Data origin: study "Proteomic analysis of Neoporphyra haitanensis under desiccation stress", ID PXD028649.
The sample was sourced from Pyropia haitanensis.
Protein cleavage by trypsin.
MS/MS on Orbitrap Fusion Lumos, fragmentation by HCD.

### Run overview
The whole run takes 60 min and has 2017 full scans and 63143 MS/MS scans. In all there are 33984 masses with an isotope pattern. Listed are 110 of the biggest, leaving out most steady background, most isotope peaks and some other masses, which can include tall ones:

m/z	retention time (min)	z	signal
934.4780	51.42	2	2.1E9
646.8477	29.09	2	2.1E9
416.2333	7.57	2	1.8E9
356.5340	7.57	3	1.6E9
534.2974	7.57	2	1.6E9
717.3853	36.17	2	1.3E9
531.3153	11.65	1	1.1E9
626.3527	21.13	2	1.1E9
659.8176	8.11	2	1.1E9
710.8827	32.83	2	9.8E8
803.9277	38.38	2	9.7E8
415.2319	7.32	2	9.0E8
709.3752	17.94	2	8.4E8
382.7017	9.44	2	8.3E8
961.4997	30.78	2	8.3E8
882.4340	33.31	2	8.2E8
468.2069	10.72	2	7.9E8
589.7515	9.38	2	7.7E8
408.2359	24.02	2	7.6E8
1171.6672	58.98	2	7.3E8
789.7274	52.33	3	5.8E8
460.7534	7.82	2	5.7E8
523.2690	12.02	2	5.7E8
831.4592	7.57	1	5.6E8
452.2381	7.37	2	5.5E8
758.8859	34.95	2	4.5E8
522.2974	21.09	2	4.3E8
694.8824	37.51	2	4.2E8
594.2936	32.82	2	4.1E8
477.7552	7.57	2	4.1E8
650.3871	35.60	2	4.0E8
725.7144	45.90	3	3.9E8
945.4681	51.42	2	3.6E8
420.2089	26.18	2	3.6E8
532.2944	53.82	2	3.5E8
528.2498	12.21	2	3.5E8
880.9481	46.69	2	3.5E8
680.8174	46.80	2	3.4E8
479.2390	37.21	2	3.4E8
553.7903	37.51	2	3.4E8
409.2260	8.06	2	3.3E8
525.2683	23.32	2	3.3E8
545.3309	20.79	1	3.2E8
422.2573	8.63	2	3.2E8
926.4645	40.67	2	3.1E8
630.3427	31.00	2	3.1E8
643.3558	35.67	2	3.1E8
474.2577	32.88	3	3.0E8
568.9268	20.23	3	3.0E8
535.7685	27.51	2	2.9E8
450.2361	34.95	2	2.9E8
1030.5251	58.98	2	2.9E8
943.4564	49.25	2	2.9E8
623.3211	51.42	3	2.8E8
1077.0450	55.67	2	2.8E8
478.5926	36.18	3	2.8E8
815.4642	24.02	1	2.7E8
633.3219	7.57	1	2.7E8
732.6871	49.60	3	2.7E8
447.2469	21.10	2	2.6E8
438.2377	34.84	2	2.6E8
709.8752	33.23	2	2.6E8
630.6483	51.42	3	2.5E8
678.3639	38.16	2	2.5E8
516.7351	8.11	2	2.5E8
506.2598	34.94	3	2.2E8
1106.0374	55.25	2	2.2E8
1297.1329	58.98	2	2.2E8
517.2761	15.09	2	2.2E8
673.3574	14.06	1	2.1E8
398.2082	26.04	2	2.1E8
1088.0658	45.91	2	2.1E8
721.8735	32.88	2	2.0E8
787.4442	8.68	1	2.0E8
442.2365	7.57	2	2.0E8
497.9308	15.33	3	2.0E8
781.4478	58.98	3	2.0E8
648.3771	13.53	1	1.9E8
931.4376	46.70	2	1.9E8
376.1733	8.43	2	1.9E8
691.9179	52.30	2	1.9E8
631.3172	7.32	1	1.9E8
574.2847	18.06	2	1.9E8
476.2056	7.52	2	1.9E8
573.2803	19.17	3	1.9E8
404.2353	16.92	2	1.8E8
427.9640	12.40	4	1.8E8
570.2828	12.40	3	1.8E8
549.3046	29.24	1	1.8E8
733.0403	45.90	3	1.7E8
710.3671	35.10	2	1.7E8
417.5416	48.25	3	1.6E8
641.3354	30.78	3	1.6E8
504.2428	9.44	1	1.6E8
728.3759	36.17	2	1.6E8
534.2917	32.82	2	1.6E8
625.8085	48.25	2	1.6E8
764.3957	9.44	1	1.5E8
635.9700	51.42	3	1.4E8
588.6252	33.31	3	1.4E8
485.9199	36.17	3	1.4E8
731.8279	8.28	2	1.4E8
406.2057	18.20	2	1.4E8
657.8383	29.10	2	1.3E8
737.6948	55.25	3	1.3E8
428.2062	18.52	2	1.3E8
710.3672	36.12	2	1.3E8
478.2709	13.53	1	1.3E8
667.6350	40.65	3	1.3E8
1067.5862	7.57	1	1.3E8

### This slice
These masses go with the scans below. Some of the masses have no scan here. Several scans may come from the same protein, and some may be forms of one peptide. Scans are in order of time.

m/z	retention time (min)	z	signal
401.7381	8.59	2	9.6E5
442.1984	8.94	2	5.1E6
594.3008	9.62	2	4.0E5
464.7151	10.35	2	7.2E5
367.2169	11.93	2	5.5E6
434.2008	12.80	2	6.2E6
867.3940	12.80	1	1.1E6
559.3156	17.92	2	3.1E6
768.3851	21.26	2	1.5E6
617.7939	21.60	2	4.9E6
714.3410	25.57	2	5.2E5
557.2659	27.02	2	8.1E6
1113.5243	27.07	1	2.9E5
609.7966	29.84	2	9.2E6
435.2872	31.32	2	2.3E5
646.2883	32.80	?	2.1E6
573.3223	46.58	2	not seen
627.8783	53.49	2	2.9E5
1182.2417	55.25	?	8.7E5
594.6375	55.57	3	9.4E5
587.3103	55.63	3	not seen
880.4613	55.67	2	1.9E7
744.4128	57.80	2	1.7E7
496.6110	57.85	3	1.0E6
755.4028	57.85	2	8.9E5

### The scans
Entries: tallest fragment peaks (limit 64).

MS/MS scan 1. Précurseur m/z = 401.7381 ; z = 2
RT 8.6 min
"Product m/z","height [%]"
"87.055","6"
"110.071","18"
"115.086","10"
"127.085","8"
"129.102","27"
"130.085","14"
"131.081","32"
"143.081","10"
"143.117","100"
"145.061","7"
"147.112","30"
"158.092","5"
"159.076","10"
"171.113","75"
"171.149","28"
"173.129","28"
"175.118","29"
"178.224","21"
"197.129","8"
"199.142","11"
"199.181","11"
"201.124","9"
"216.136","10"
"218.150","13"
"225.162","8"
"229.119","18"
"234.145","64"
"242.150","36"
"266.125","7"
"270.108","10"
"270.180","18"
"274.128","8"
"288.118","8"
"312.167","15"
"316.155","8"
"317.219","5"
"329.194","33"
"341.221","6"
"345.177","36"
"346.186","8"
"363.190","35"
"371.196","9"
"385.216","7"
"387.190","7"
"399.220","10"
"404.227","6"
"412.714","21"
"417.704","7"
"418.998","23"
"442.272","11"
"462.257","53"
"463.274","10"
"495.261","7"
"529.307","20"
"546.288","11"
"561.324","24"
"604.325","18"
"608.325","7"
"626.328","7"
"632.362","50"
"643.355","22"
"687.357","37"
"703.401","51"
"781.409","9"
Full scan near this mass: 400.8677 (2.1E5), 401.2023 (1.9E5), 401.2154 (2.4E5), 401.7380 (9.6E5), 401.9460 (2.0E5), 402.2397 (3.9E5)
Ranked matches:
1. VAAVVESK (prob. 99%)
Assignments: 115.086 (internal AA-CO), 129.102 (y1-H2O), 130.085 (y1-NH3), 143.081 (internal AA), 143.117 (a2), 147.112 (y1), 171.113 (b2), 171.149 (internal VV-CO), 199.142 (internal VV), 201.124 (internal VE-CO), 216.136 (y2-H2O), 229.119 (internal VE), 234.145 (y2), 242.150 (b3), 270.180 (internal AVV), 341.221 (b4), 345.177 (y3-H2O), 363.190 (y3), 462.257 (y4), 561.324 (y5), 632.362 (y6), 703.401 (y7)

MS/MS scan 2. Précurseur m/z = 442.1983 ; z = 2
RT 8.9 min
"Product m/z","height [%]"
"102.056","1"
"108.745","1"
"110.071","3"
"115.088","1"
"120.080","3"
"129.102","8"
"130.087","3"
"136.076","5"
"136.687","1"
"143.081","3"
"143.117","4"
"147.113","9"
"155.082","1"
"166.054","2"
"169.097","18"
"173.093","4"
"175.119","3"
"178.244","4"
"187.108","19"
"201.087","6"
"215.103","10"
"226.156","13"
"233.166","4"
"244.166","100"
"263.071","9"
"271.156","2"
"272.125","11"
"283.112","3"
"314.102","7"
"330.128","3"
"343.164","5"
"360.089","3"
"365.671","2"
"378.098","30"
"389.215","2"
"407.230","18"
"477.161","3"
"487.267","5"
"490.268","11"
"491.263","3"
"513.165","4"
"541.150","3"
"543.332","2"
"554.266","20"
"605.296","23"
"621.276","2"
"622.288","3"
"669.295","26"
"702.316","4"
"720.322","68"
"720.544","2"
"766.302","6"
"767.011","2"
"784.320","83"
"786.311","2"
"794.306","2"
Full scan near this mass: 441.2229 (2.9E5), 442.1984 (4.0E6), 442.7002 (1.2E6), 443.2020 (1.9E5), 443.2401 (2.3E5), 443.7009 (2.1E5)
Ranked matches:
1. VDDM[Oxidation]YPK (prob. 99%)
Assignments: 129.102 (y1-H2O), 130.087 (y1-NH3), 136.076 (Y immonium), 147.113 (y1), 187.108 (a2), 215.103 (b2), 226.156 (y2-H2O), 244.166 (y2), 263.071 (internal DM[Oxidation]), 330.128 (b3), 378.098 (internal DDM[Oxidation]), 407.230 (y3), 477.161 (b4), 490.268 (y4-CH4SO), 554.266 (y4), 605.296 (y5-CH4SO), 669.295 (y5), 720.322 (y6-CH4SO), 766.302 (y6-H2O), 784.320 (y6)

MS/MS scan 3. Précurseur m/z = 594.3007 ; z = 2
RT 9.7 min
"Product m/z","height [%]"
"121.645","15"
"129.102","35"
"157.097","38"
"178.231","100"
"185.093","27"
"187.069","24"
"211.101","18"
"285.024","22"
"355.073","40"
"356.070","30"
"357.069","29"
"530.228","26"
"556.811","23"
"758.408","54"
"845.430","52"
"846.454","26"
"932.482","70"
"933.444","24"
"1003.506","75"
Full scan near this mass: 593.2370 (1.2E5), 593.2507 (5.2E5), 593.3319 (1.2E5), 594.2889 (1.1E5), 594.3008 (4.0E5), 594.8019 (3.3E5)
Ranked matches:
1. SPASSPNIASEK (prob. 90%)
Assignments: 129.102 (y1-H2O), 157.097 (a2), 185.093 (b2), 758.408 (y7), 845.430 (y8), 932.482 (y9), 1003.506 (y10)

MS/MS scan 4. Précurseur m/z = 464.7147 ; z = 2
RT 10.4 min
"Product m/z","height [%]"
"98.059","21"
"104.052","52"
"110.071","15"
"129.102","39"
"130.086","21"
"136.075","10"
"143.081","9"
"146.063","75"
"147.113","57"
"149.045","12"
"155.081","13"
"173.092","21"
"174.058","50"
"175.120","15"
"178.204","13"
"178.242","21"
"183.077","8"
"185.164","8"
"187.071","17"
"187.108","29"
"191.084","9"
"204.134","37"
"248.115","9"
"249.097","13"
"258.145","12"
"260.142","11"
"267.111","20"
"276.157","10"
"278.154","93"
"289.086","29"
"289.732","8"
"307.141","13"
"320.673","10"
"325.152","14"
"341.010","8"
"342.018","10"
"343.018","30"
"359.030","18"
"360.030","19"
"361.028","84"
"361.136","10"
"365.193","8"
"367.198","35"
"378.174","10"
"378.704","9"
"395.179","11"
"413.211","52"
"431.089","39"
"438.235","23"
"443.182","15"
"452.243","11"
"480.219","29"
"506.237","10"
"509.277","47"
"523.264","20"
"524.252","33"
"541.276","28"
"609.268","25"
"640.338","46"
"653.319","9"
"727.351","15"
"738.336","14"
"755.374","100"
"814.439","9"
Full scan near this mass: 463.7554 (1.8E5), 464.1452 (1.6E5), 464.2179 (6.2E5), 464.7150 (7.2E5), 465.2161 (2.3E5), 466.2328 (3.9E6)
Ranked matches:
1. [Acetyl]-MDVQHEK (prob. 99%)
Assignments: 104.052 (M immonium), 110.071 (H immonium), 129.102 (y1-H2O), 130.086 (y1-NH3), 146.063 (a1), 147.113 (y1), 174.058 (b1), 258.145 (y2-H2O), 276.157 (y2), 289.086 (b2), 320.673 (y5(2+)), 365.193 (internal VQH), 413.211 (y3), 480.219 (internal DVQH), 523.264 (y4-H2O), 524.252 (y4-NH3), 541.276 (y4), 640.338 (y5), 738.336 (y6-NH3), 755.374 (y6)

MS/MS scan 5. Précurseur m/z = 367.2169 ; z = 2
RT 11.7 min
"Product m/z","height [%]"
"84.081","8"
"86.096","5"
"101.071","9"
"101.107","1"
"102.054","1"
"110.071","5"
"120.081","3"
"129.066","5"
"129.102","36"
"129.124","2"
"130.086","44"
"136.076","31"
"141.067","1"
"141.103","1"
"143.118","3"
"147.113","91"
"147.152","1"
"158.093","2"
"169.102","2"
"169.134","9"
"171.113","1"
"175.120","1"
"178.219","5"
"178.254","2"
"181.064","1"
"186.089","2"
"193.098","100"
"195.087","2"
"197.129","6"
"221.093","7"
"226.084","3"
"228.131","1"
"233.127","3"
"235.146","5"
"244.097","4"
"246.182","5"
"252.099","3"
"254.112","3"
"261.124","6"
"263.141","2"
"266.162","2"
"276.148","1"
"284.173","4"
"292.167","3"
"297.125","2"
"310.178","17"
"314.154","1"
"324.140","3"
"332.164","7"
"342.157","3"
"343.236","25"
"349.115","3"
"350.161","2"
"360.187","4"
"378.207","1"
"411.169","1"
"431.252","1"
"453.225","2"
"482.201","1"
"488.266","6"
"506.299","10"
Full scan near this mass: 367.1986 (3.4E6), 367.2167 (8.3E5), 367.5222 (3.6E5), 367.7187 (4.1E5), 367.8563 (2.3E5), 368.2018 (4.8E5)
Ranked matches:
1. GAVYPVK (prob. 65%)
Assignments: 84.081 (K-NH3 immonium), 101.071 (a2), 101.107 (K immonium), 129.066 (b2), 129.102 (y1-H2O), 130.086 (y1-NH3), 136.076 (Y immonium), 143.118 (internal AV-CO), 147.113 (y1), 169.134 (internal PV-CO), 171.113 (internal AV), 197.129 (internal PV), 233.127 (internal YP-CO), 235.146 (internal VY-CO), 246.182 (y2), 261.124 (internal YP), 263.141 (internal VY), 343.236 (y3), 506.299 (y4)

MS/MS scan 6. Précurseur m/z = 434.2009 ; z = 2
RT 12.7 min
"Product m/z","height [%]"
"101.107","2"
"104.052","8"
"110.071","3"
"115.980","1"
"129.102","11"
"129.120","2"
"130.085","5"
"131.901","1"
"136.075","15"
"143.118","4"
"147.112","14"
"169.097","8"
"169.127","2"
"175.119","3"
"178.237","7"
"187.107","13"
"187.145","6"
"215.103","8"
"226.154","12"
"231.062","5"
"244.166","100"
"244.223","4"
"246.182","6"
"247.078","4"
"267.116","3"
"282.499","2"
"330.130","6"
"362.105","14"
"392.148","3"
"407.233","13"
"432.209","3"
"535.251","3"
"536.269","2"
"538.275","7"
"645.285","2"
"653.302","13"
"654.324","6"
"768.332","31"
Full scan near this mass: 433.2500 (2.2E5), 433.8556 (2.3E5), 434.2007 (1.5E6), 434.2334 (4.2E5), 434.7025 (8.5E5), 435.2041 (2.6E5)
Relative to scan 2, the neutral mass is about 15.99 Da lighter. The peaks in common include scan 2's b2, b3, y1, y2 and y3. Moved by the same mass: scan 2's y4 to 538.275, y5 to 653.302, y6 to 768.332.
Ranked matches:
1. VDDMYPK (prob. 99%)
Assignments: 101.107 (K immonium), 104.052 (M immonium), 129.102 (y1-H2O), 130.085 (y1-NH3), 136.075 (Y immonium), 147.112 (y1), 187.107 (a2), 215.103 (b2), 226.154 (y2-H2O), 231.062 (internal DD), 244.166 (y2), 247.078 (internal DM), 330.130 (b3), 362.105 (internal DDM), 407.233 (y3), 538.275 (y4), 653.302 (y5), 768.332 (y6)

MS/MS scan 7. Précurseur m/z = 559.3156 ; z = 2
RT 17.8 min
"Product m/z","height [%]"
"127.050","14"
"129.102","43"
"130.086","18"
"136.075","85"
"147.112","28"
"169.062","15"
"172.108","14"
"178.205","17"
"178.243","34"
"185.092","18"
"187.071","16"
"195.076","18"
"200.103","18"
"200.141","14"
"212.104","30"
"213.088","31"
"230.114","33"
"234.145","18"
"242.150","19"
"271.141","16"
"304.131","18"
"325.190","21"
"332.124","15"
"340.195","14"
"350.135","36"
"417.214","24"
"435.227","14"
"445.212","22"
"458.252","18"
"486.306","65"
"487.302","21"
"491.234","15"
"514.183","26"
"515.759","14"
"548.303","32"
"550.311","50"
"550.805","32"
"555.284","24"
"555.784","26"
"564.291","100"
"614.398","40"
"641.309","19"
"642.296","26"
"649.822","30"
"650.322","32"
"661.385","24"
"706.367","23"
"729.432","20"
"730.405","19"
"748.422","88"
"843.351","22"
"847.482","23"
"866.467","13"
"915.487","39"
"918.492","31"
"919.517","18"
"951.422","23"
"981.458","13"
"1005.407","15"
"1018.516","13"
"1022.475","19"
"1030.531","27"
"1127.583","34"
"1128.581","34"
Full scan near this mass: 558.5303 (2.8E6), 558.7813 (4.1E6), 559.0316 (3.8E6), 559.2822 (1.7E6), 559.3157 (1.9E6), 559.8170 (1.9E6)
Ranked matches:
1. QAAVSLTGGVSK (prob. 99%)
Assignments: 129.102 (y1-H2O), 130.086 (y1-NH3), 147.112 (y1), 172.108 (a2), 200.103 (b2), 234.145 (y2), 242.150 (internal AAV), 271.141 (b3), 548.303 (y6), 550.311 (prec-H2O(2+)), 550.805 (prec-NH3(2+)), 661.385 (y7), 730.405 (y8-H2O), 748.422 (y8), 847.482 (y9), 866.467 (b10-H2O)

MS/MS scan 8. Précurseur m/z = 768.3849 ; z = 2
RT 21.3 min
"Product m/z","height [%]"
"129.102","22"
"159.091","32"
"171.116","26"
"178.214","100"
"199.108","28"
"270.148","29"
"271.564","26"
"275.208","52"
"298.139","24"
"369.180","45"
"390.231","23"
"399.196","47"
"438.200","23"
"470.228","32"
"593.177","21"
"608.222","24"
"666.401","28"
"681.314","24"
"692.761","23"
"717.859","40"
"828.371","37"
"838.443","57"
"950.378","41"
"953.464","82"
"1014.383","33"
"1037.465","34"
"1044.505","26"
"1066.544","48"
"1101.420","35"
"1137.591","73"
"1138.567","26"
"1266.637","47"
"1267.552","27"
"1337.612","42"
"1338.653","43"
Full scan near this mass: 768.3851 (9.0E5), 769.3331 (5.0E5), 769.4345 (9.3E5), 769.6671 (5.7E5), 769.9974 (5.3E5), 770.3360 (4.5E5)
Ranked matches:
1. TPAEAIDGDYIDKK (prob. 99%)
Assignments: 129.102 (y1-H2O), 171.116 (a2), 199.108 (b2), 270.148 (b3), 275.208 (y2), 369.180 (internal PAEA), 390.231 (y3), 399.196 (b4), 470.228 (b5), 717.859 (y13(2+)), 838.443 (y7), 953.464 (y8), 1066.544 (y9), 1137.591 (y10), 1266.637 (y11)

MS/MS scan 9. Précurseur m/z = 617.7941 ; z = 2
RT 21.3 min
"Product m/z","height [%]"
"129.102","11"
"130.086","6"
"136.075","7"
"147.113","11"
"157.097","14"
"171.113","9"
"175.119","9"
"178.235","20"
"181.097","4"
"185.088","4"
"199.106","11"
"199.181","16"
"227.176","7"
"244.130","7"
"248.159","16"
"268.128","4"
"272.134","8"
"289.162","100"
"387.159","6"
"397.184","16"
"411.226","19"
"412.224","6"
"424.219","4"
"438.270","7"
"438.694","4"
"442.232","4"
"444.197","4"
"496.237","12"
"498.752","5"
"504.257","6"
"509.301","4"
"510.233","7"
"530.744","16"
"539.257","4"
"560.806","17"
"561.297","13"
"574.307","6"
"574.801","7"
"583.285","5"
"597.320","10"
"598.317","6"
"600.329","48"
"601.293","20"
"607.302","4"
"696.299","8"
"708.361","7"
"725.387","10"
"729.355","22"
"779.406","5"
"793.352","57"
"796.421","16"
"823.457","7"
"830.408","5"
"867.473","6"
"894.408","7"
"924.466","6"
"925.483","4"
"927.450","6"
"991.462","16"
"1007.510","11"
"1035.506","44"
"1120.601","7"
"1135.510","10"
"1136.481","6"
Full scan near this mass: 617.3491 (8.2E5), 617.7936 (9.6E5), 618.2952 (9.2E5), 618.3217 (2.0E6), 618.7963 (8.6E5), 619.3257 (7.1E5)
Ranked matches:
1. VGSPTPWTM[Oxidation]DK (prob. 99%)
Assignments: 129.102 (a2), 130.086 (y1-NH3), 147.113 (y1), 157.097 (b2), 244.130 (b3), 397.184 (y6(2+)), 424.219 (b5-H2O), 438.694 (y7-H2O(2+)), 442.232 (b5), 496.237 (y8(2+)), 510.233 (y4), 530.744 (y9-H2O(2+)), 583.285 (internal PTPWT), 696.299 (y5), 729.355 (y6-CH4SO), 793.352 (y6), 830.408 (y7-CH4SO), 894.408 (y7), 991.462 (y8), 1135.510 (y10)

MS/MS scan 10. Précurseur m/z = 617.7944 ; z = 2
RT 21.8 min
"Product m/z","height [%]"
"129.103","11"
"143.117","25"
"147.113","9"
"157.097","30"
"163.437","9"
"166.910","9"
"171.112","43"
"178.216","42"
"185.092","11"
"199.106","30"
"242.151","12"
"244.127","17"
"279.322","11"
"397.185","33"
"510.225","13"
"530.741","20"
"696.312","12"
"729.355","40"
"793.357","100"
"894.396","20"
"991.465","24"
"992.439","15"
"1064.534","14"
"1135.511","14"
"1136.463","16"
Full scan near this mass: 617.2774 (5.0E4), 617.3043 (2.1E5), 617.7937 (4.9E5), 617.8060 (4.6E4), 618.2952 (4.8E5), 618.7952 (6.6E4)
Same precursor as scan 9. Recurring here: scan 9's y1, y4, y5, y6, y6(2+), y7, y8 and y10.
Ranked matches:
1. VGSPTPWTM[Oxidation]DK (prob. 99%)
Assignments: 129.103 (a2), 147.113 (y1), 157.097 (b2), 185.092 (internal SP), 244.127 (b3), 397.185 (y6(2+)), 510.225 (y4), 530.741 (y9-H2O(2+)), 696.312 (y5), 729.355 (y6-CH4SO), 793.357 (y6), 894.396 (y7), 991.465 (y8), 1135.511 (y10)

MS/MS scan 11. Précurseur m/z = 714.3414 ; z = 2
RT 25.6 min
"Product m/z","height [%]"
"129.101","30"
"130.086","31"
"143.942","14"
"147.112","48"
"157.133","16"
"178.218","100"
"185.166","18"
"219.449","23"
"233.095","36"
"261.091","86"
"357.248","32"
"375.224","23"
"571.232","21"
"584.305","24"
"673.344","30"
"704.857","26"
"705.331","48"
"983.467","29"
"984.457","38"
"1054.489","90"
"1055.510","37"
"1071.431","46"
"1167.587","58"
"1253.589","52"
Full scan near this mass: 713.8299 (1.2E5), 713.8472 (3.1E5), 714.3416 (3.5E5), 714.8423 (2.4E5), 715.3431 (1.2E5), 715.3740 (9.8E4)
Ranked matches:
1. MEIATDEASTPIK plus a sodium ion in place of a proton (+21.982 Da), site not determined (prob. 40%)
Assignments: 129.101 (y1-H2O), 130.086 (y1-NH3), 147.112 (y1), 233.095 (a2), 261.091 (b2), 357.248 (y3), 584.305 (y11(2+)), 705.331 (prec-H2O(2+)), 983.467 (y9), 1054.489 (y10), 1071.431 (b10), 1167.587 (y11)

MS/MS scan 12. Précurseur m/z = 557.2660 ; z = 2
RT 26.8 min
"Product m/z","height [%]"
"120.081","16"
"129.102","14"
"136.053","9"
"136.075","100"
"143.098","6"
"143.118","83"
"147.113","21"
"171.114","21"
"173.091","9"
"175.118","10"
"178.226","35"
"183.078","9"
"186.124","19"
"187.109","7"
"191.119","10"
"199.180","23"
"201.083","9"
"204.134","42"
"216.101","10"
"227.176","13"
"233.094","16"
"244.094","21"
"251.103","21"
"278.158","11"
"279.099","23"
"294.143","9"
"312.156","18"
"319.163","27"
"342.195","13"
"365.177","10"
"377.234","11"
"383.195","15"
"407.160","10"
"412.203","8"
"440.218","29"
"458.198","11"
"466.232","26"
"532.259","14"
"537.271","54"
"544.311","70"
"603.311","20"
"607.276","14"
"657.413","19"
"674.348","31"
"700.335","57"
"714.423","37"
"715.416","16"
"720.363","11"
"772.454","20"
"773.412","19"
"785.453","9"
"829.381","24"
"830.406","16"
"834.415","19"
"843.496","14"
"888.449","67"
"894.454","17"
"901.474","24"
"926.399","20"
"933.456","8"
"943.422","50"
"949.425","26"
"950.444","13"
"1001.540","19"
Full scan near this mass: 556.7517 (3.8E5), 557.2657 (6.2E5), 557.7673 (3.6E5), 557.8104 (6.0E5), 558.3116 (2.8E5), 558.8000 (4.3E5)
Ranked matches:
1. GLNEYAFDGK (prob. 99%)
Assignments: 120.081 (F immonium), 129.102 (y1-H2O), 136.075 (Y immonium), 143.118 (a2), 147.113 (y1), 171.114 (b2), 186.124 (y2-H2O), 187.109 (y2-NH3), 204.134 (y2), 319.163 (y3), 407.160 (internal NEY), 466.232 (y4), 537.271 (y5), 700.335 (y6), 829.381 (y7), 926.399 (y8-NH3), 943.422 (y8)

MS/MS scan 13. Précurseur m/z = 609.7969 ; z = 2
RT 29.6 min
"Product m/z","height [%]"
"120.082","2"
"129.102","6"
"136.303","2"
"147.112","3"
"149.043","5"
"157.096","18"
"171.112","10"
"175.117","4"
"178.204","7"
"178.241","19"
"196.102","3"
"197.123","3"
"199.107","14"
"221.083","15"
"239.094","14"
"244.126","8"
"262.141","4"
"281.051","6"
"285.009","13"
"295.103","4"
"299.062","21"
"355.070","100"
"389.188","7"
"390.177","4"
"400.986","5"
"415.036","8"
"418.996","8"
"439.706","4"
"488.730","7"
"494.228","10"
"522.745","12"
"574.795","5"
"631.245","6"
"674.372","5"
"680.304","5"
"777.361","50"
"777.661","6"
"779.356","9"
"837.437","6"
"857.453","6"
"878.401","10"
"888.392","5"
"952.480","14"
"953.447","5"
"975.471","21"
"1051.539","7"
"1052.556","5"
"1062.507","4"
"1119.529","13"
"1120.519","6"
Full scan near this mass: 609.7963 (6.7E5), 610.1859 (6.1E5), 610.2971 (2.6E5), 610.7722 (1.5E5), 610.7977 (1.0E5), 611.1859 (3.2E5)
Compared with scan 9, the neutral mass is about 15.99 Da lighter. The peaks in common include that scan's b2, b3 and y1. Moved by the same mass, divided by the ion's charge: that scan's y4 to 494.228, y5 to 680.304, y6 to 777.361, y6(2+) to 389.188, y7 to 878.401.
Ranked matches:
1. VGSPTPWTMDK (prob. 99%)
Assignments: 129.102 (a2), 147.112 (y1), 157.096 (b2), 244.126 (b3), 262.141 (y2), 389.188 (y6(2+)), 439.706 (y7(2+)), 494.228 (y4), 522.745 (y9-H2O(2+)), 680.304 (y5), 777.361 (y6), 878.401 (y7), 975.471 (y8), 1062.507 (y9), 1119.529 (y10)

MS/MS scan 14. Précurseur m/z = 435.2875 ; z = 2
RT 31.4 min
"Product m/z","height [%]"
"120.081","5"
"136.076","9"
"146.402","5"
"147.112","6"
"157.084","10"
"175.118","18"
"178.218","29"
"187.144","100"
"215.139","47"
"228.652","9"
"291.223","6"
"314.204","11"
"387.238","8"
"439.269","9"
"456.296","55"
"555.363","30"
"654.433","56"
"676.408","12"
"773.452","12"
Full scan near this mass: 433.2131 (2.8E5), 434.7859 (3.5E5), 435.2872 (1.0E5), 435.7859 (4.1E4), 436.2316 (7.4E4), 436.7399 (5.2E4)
Ranked matches:
1. TLVVPIAR via the M+1 peak (prob. 98%)
Assignments: 175.118 (y1), 187.144 (a2), 215.139 (b2), 228.652 (y4(2+)), 314.204 (b3), 439.269 (y4-NH3), 456.296 (y4), 555.363 (y5), 654.433 (y6)

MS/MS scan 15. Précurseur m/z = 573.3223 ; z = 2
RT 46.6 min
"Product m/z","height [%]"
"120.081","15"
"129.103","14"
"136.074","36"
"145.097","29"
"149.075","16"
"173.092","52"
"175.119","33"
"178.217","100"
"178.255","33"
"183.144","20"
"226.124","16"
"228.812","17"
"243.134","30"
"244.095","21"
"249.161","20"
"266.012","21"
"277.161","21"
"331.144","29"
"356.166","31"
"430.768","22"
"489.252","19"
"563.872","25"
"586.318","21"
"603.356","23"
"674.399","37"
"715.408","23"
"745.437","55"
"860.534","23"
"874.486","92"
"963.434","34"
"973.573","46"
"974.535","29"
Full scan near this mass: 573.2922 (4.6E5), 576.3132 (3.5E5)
Ranked matches:
1. TAVEAAAMLLR (prob. 95%)
Assignments: 145.097 (a2), 173.092 (b2), 175.119 (y1), 603.356 (y5), 674.399 (y6), 745.437 (y7), 874.486 (y8)

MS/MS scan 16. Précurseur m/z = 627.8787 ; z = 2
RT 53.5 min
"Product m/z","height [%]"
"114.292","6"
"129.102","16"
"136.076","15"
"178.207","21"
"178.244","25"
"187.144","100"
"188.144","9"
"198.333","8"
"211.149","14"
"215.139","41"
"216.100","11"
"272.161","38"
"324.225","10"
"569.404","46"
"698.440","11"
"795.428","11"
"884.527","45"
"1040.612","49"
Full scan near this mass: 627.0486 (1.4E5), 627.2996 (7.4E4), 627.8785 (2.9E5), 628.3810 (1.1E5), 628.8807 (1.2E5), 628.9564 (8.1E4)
Ranked matches:
1. TLGVWEPLIVK (prob. 99%)
Assignments: 129.102 (y1-H2O), 187.144 (a2), 215.139 (b2), 272.161 (b3), 569.404 (y5), 698.440 (y6), 884.527 (y7), 1040.612 (y9)

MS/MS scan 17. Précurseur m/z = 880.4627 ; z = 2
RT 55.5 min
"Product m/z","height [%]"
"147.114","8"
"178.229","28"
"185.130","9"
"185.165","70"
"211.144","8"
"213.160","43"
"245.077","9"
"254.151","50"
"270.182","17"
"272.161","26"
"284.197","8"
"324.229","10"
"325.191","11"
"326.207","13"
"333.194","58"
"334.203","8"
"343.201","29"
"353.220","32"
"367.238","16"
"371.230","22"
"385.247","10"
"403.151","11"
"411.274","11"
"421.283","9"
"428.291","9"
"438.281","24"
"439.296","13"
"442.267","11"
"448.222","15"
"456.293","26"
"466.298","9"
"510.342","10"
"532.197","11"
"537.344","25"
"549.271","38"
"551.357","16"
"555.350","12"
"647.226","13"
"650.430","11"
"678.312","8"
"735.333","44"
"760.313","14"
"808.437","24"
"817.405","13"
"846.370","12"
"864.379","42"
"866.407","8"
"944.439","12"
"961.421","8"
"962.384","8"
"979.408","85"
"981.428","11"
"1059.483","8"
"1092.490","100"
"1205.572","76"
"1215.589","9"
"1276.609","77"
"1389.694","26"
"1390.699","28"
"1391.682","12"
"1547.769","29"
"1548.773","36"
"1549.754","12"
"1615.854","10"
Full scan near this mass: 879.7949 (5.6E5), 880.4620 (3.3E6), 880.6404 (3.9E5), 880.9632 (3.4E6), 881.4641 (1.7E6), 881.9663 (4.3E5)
Ranked matches:
1. VLGTLALLDEGETDWK (prob. 99%)
Assignments: 147.114 (y1), 185.130 (internal LA), 185.165 (a2), 213.160 (b2), 245.077 (internal DE), 254.151 (internal LGT-H2O), 270.182 (b3), 272.161 (internal LGT), 333.194 (y2), 343.201 (internal GTLA), 353.220 (b4-H2O), 371.230 (b4), 385.247 (internal LGTL), 448.222 (y3), 537.344 (b6-H2O), 549.271 (y4), 555.350 (b6), 650.430 (b7-H2O), 678.312 (y5), 735.333 (y6), 846.370 (y7-H2O), 864.379 (y7), 962.384 (y8-NH3), 979.408 (y8), 1092.490 (y9), 1205.572 (y10), 1276.609 (y11), 1389.694 (y12), 1390.699 (y12 iso1), 1547.769 (y14), 1548.773 (y14 iso1)

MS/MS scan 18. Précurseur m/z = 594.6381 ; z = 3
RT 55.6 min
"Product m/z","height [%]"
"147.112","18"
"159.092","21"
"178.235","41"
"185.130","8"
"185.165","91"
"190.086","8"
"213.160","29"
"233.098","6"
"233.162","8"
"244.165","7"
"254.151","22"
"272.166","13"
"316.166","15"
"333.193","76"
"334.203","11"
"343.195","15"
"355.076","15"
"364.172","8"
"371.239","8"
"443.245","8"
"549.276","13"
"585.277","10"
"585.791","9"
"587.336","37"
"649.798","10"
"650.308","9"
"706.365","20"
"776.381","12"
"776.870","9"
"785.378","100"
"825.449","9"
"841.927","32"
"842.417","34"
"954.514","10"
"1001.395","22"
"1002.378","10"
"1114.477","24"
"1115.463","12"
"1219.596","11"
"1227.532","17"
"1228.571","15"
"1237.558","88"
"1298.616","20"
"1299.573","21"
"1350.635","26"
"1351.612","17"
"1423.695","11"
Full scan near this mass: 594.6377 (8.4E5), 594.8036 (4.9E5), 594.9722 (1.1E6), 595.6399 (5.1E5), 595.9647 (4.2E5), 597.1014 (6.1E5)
Compared with scan 17, this peptide measures about 21.98 Da heavier. Recurring here: scan 17's b2, y1, y2 and y4. Moved by the same mass: that scan's y8 to 1001.395, y9 to 1114.477, y10 to 1227.532.
Ranked matches:
1. VLGTLALLDEGETDWK + a sodium ion in place of a proton (+21.982 Da) (site open) (prob. 90%)
Assignments: 147.112 (y1), 159.092 (W immonium), 185.130 (internal LA), 185.165 (a2), 213.160 (b2), 316.166 (y2-NH3), 333.193 (y2), 549.276 (y4), 649.798 (y11(2+)), 776.381 (y14-H2O(2+)), 776.870 (y14-NH3(2+)), 785.378 (y14(2+)), 841.927 (y15(2+)), 1001.395 (y8), 1114.477 (y9), 1227.532 (y10)

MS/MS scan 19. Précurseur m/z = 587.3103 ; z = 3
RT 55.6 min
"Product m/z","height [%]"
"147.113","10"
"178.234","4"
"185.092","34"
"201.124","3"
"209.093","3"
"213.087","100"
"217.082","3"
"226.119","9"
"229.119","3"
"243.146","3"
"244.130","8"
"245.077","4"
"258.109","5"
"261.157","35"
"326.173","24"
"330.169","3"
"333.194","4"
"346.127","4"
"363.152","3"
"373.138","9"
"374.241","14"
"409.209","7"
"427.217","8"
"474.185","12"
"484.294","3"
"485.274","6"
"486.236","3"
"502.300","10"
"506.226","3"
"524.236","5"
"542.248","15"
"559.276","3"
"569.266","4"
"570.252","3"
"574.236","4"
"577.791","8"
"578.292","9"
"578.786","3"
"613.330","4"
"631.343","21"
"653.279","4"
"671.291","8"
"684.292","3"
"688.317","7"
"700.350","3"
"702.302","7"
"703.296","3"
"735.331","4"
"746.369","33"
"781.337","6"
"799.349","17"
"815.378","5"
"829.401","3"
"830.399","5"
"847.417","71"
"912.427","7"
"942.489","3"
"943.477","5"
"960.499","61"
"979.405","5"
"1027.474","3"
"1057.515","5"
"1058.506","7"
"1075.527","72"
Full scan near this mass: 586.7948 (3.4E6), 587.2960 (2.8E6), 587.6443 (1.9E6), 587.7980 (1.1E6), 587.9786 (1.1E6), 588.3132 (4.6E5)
Same neutral mass as scan 17, at another charge and at about the same time. Shared peaks include that scan's y1, y2, y6 and y8.
Ranked matches:
1. VLGTLALLDEGETDWK (prob. 90%)
Assignments: 147.113 (y1), 333.194 (y2), 735.331 (y6), 979.405 (y8)

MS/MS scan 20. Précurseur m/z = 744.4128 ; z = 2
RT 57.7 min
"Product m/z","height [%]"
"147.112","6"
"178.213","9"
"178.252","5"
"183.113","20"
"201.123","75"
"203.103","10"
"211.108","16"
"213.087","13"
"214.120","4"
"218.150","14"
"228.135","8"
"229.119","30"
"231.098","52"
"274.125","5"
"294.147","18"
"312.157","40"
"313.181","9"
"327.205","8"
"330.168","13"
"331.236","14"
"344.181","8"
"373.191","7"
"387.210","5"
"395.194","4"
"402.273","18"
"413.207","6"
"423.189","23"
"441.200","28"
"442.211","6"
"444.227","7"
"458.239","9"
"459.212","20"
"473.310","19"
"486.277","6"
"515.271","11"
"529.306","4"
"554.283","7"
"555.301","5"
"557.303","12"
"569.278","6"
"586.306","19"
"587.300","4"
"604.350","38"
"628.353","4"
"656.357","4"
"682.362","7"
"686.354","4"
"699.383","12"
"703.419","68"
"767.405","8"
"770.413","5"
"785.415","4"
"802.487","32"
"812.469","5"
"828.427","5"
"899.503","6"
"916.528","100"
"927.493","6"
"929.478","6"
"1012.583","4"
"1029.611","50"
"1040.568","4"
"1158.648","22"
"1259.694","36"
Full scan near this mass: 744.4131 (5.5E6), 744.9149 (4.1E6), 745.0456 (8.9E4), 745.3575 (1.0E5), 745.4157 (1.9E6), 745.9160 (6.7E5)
Ranked matches:
1. EVTEINVVMAALAK (prob. 99%)
Assignments: 147.112 (y1), 201.123 (a2), 203.103 (internal TE-CO), 211.108 (b2-H2O), 213.087 (internal TE-H2O), 214.120 (internal NV), 218.150 (y2), 228.135 (internal IN), 229.119 (b2), 231.098 (internal TE), 274.125 (internal MAA), 312.157 (b3-H2O), 327.205 (internal INV), 330.168 (b3), 331.236 (y3), 344.181 (internal TEI), 373.191 (internal VMAA), 387.210 (internal MAAL), 402.273 (y4), 441.200 (b4-H2O), 444.227 (internal NVVM), 459.212 (b4), 473.310 (y5), 554.283 (b5-H2O), 604.350 (y6), 703.419 (y7), 767.405 (b7-H2O), 785.415 (b7), 802.487 (y8), 899.503 (y9-NH3), 916.528 (y9), 1012.583 (y10-NH3), 1029.611 (y10), 1158.648 (y11), 1259.694 (y12)

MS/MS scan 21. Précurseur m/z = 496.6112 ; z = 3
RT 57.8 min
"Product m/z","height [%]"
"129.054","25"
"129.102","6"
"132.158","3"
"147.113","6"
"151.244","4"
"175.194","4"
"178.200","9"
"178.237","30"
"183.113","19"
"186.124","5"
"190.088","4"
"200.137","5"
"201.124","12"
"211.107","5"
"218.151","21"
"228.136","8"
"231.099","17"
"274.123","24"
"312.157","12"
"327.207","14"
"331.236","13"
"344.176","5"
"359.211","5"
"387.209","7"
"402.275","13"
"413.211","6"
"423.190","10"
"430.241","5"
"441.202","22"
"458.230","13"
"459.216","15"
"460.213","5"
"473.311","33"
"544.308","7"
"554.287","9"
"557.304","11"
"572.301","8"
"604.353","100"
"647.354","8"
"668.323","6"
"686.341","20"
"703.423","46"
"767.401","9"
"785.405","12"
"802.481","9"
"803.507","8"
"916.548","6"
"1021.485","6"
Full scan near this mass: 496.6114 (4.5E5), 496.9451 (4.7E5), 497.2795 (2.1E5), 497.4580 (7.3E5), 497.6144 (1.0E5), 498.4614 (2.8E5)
Same neutral mass as scan 20, at another charge and at about the same time. Shared peaks include scan 20's b7, y1, y2, y3, y4, y5, y6 and y7.
Ranked matches:
1. EVTEINVVMAALAK (prob. 99%)
Assignments: 129.102 (y1-H2O), 147.113 (y1), 201.124 (a2), 211.107 (b2-H2O), 218.151 (y2), 228.136 (internal IN), 231.099 (internal TE), 274.123 (internal MAA), 312.157 (b3-H2O), 327.207 (internal INV), 331.236 (y3), 387.209 (internal MAAL), 402.275 (y4), 441.202 (b4-H2O), 458.230 (internal TEIN), 459.216 (b4), 473.311 (y5), 554.287 (b5-H2O), 572.301 (b5), 604.353 (y6), 668.323 (b6-H2O), 686.341 (b6), 703.423 (y7), 767.401 (b7-H2O), 785.405 (b7)

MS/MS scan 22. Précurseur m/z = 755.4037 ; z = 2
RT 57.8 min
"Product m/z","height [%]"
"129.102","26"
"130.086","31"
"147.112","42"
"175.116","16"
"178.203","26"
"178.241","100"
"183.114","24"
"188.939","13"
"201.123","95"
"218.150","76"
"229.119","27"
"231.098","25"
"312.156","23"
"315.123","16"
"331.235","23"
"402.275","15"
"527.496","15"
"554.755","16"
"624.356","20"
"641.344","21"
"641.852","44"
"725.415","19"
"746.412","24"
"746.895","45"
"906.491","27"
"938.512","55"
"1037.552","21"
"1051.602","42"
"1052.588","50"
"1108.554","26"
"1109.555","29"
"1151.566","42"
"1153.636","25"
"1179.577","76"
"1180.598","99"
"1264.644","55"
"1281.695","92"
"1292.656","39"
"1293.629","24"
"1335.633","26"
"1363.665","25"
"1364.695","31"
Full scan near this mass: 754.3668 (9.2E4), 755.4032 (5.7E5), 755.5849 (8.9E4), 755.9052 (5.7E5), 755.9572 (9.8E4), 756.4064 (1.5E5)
Ranked matches: unknown

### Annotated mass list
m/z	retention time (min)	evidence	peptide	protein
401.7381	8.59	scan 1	VAAVVESK	Uncharacterized protein (A0ACC3BKV1)
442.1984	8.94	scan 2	VDDM[Oxidation]YPK	Uncharacterized protein (A0ACC3BSY8)
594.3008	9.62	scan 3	SPASSPNIASEK	infB
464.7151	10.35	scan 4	[Acetyl]-MDVQHEK	Uncharacterized protein (A0ACC3BKV1)
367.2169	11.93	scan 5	GAVYPVK (uncertain)	Uncharacterized protein (A0ACC3CIR9), if the peptide is right
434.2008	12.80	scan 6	VDDMYPK	Uncharacterized protein (A0ACC3BSY8)
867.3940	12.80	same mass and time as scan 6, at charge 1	VDDMYPK	Uncharacterized protein (A0ACC3BSY8)
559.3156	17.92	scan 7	QAAVSLTGGVSK	Uncharacterized protein (A0ACC3BKV1)
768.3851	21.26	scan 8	TPAEAIDGDYIDKK	Uncharacterized protein (A0ACC3BKV1)
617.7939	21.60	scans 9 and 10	VGSPTPWTM[Oxidation]DK	Uncharacterized protein (A0ACC3BSY8)
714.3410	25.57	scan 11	MEIATDEASTPIK and a sodium ion in place of a proton (+21.982 Da), position not fixed by the fragments (only a guess)	Uncharacterized protein (A0ACC3CIR9), if the peptide is right
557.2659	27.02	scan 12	GLNEYAFDGK	Uncharacterized protein (A0ACC3CIR9)
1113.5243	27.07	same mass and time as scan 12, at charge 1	GLNEYAFDGK	Uncharacterized protein (A0ACC3CIR9)
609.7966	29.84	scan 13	VGSPTPWTMDK	Uncharacterized protein (A0ACC3BSY8)
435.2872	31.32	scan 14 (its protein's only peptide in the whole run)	TLVVPIAR via the M+1 peak	Uncharacterized protein (A0ACC3C3C5) (rests on one peptide)
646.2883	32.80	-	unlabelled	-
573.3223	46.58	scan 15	TAVEAAAMLLR	Uncharacterized protein (A0ACC3BXH9)
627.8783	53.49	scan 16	TLGVWEPLIVK	Uncharacterized protein (A0ACC3BXH9)
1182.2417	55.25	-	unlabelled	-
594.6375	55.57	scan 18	VLGTLALLDEGETDWK with a sodium ion in place of a proton (+21.982 Da); the site is not settled	Uncharacterized protein (A0ACC3CIR9)
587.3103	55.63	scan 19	VLGTLALLDEGETDWK	Uncharacterized protein (A0ACC3CIR9)
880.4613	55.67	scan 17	VLGTLALLDEGETDWK	Uncharacterized protein (A0ACC3CIR9)
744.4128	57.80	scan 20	EVTEINVVMAALAK	Uncharacterized protein (A0ACC3BSY8)
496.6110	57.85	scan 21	EVTEINVVMAALAK	Uncharacterized protein (A0ACC3BSY8)
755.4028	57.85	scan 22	unlabelled	-

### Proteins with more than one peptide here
- Scans 1, 4, 7 and 8: 4 peptides of Uncharacterized protein (I4F81_000739, A0ACC3BKV1, Pyropia yezoensis). These scans cover residues 1-7, 12-23, 38-51 and 139-146 of its 152 residues.
- Scans 2, 6, 9, 10, 13, 20 and 21: 3 peptides of Uncharacterized protein (I4F81_003210, A0ACC3BSY8, Pyropia yezoensis). These scans cover residues 88-101 and 125-142 of its 151 residues.
- Scans 12, 17, 18 and 19: 2 peptides of Uncharacterized protein (I4F81_012472, A0ACC3CIR9, Pyropia yezoensis). These scans cover residues 206-221 and 266-275 of its 310 residues. Scans 5 and 11 may belong here too.
- Scans 15 and 16: 2 peptides of Uncharacterized protein (I4F81_004965, A0ACC3BXH9, Pyropia yezoensis). These scans cover residues 450-460 and 466-476 of its 502 residues.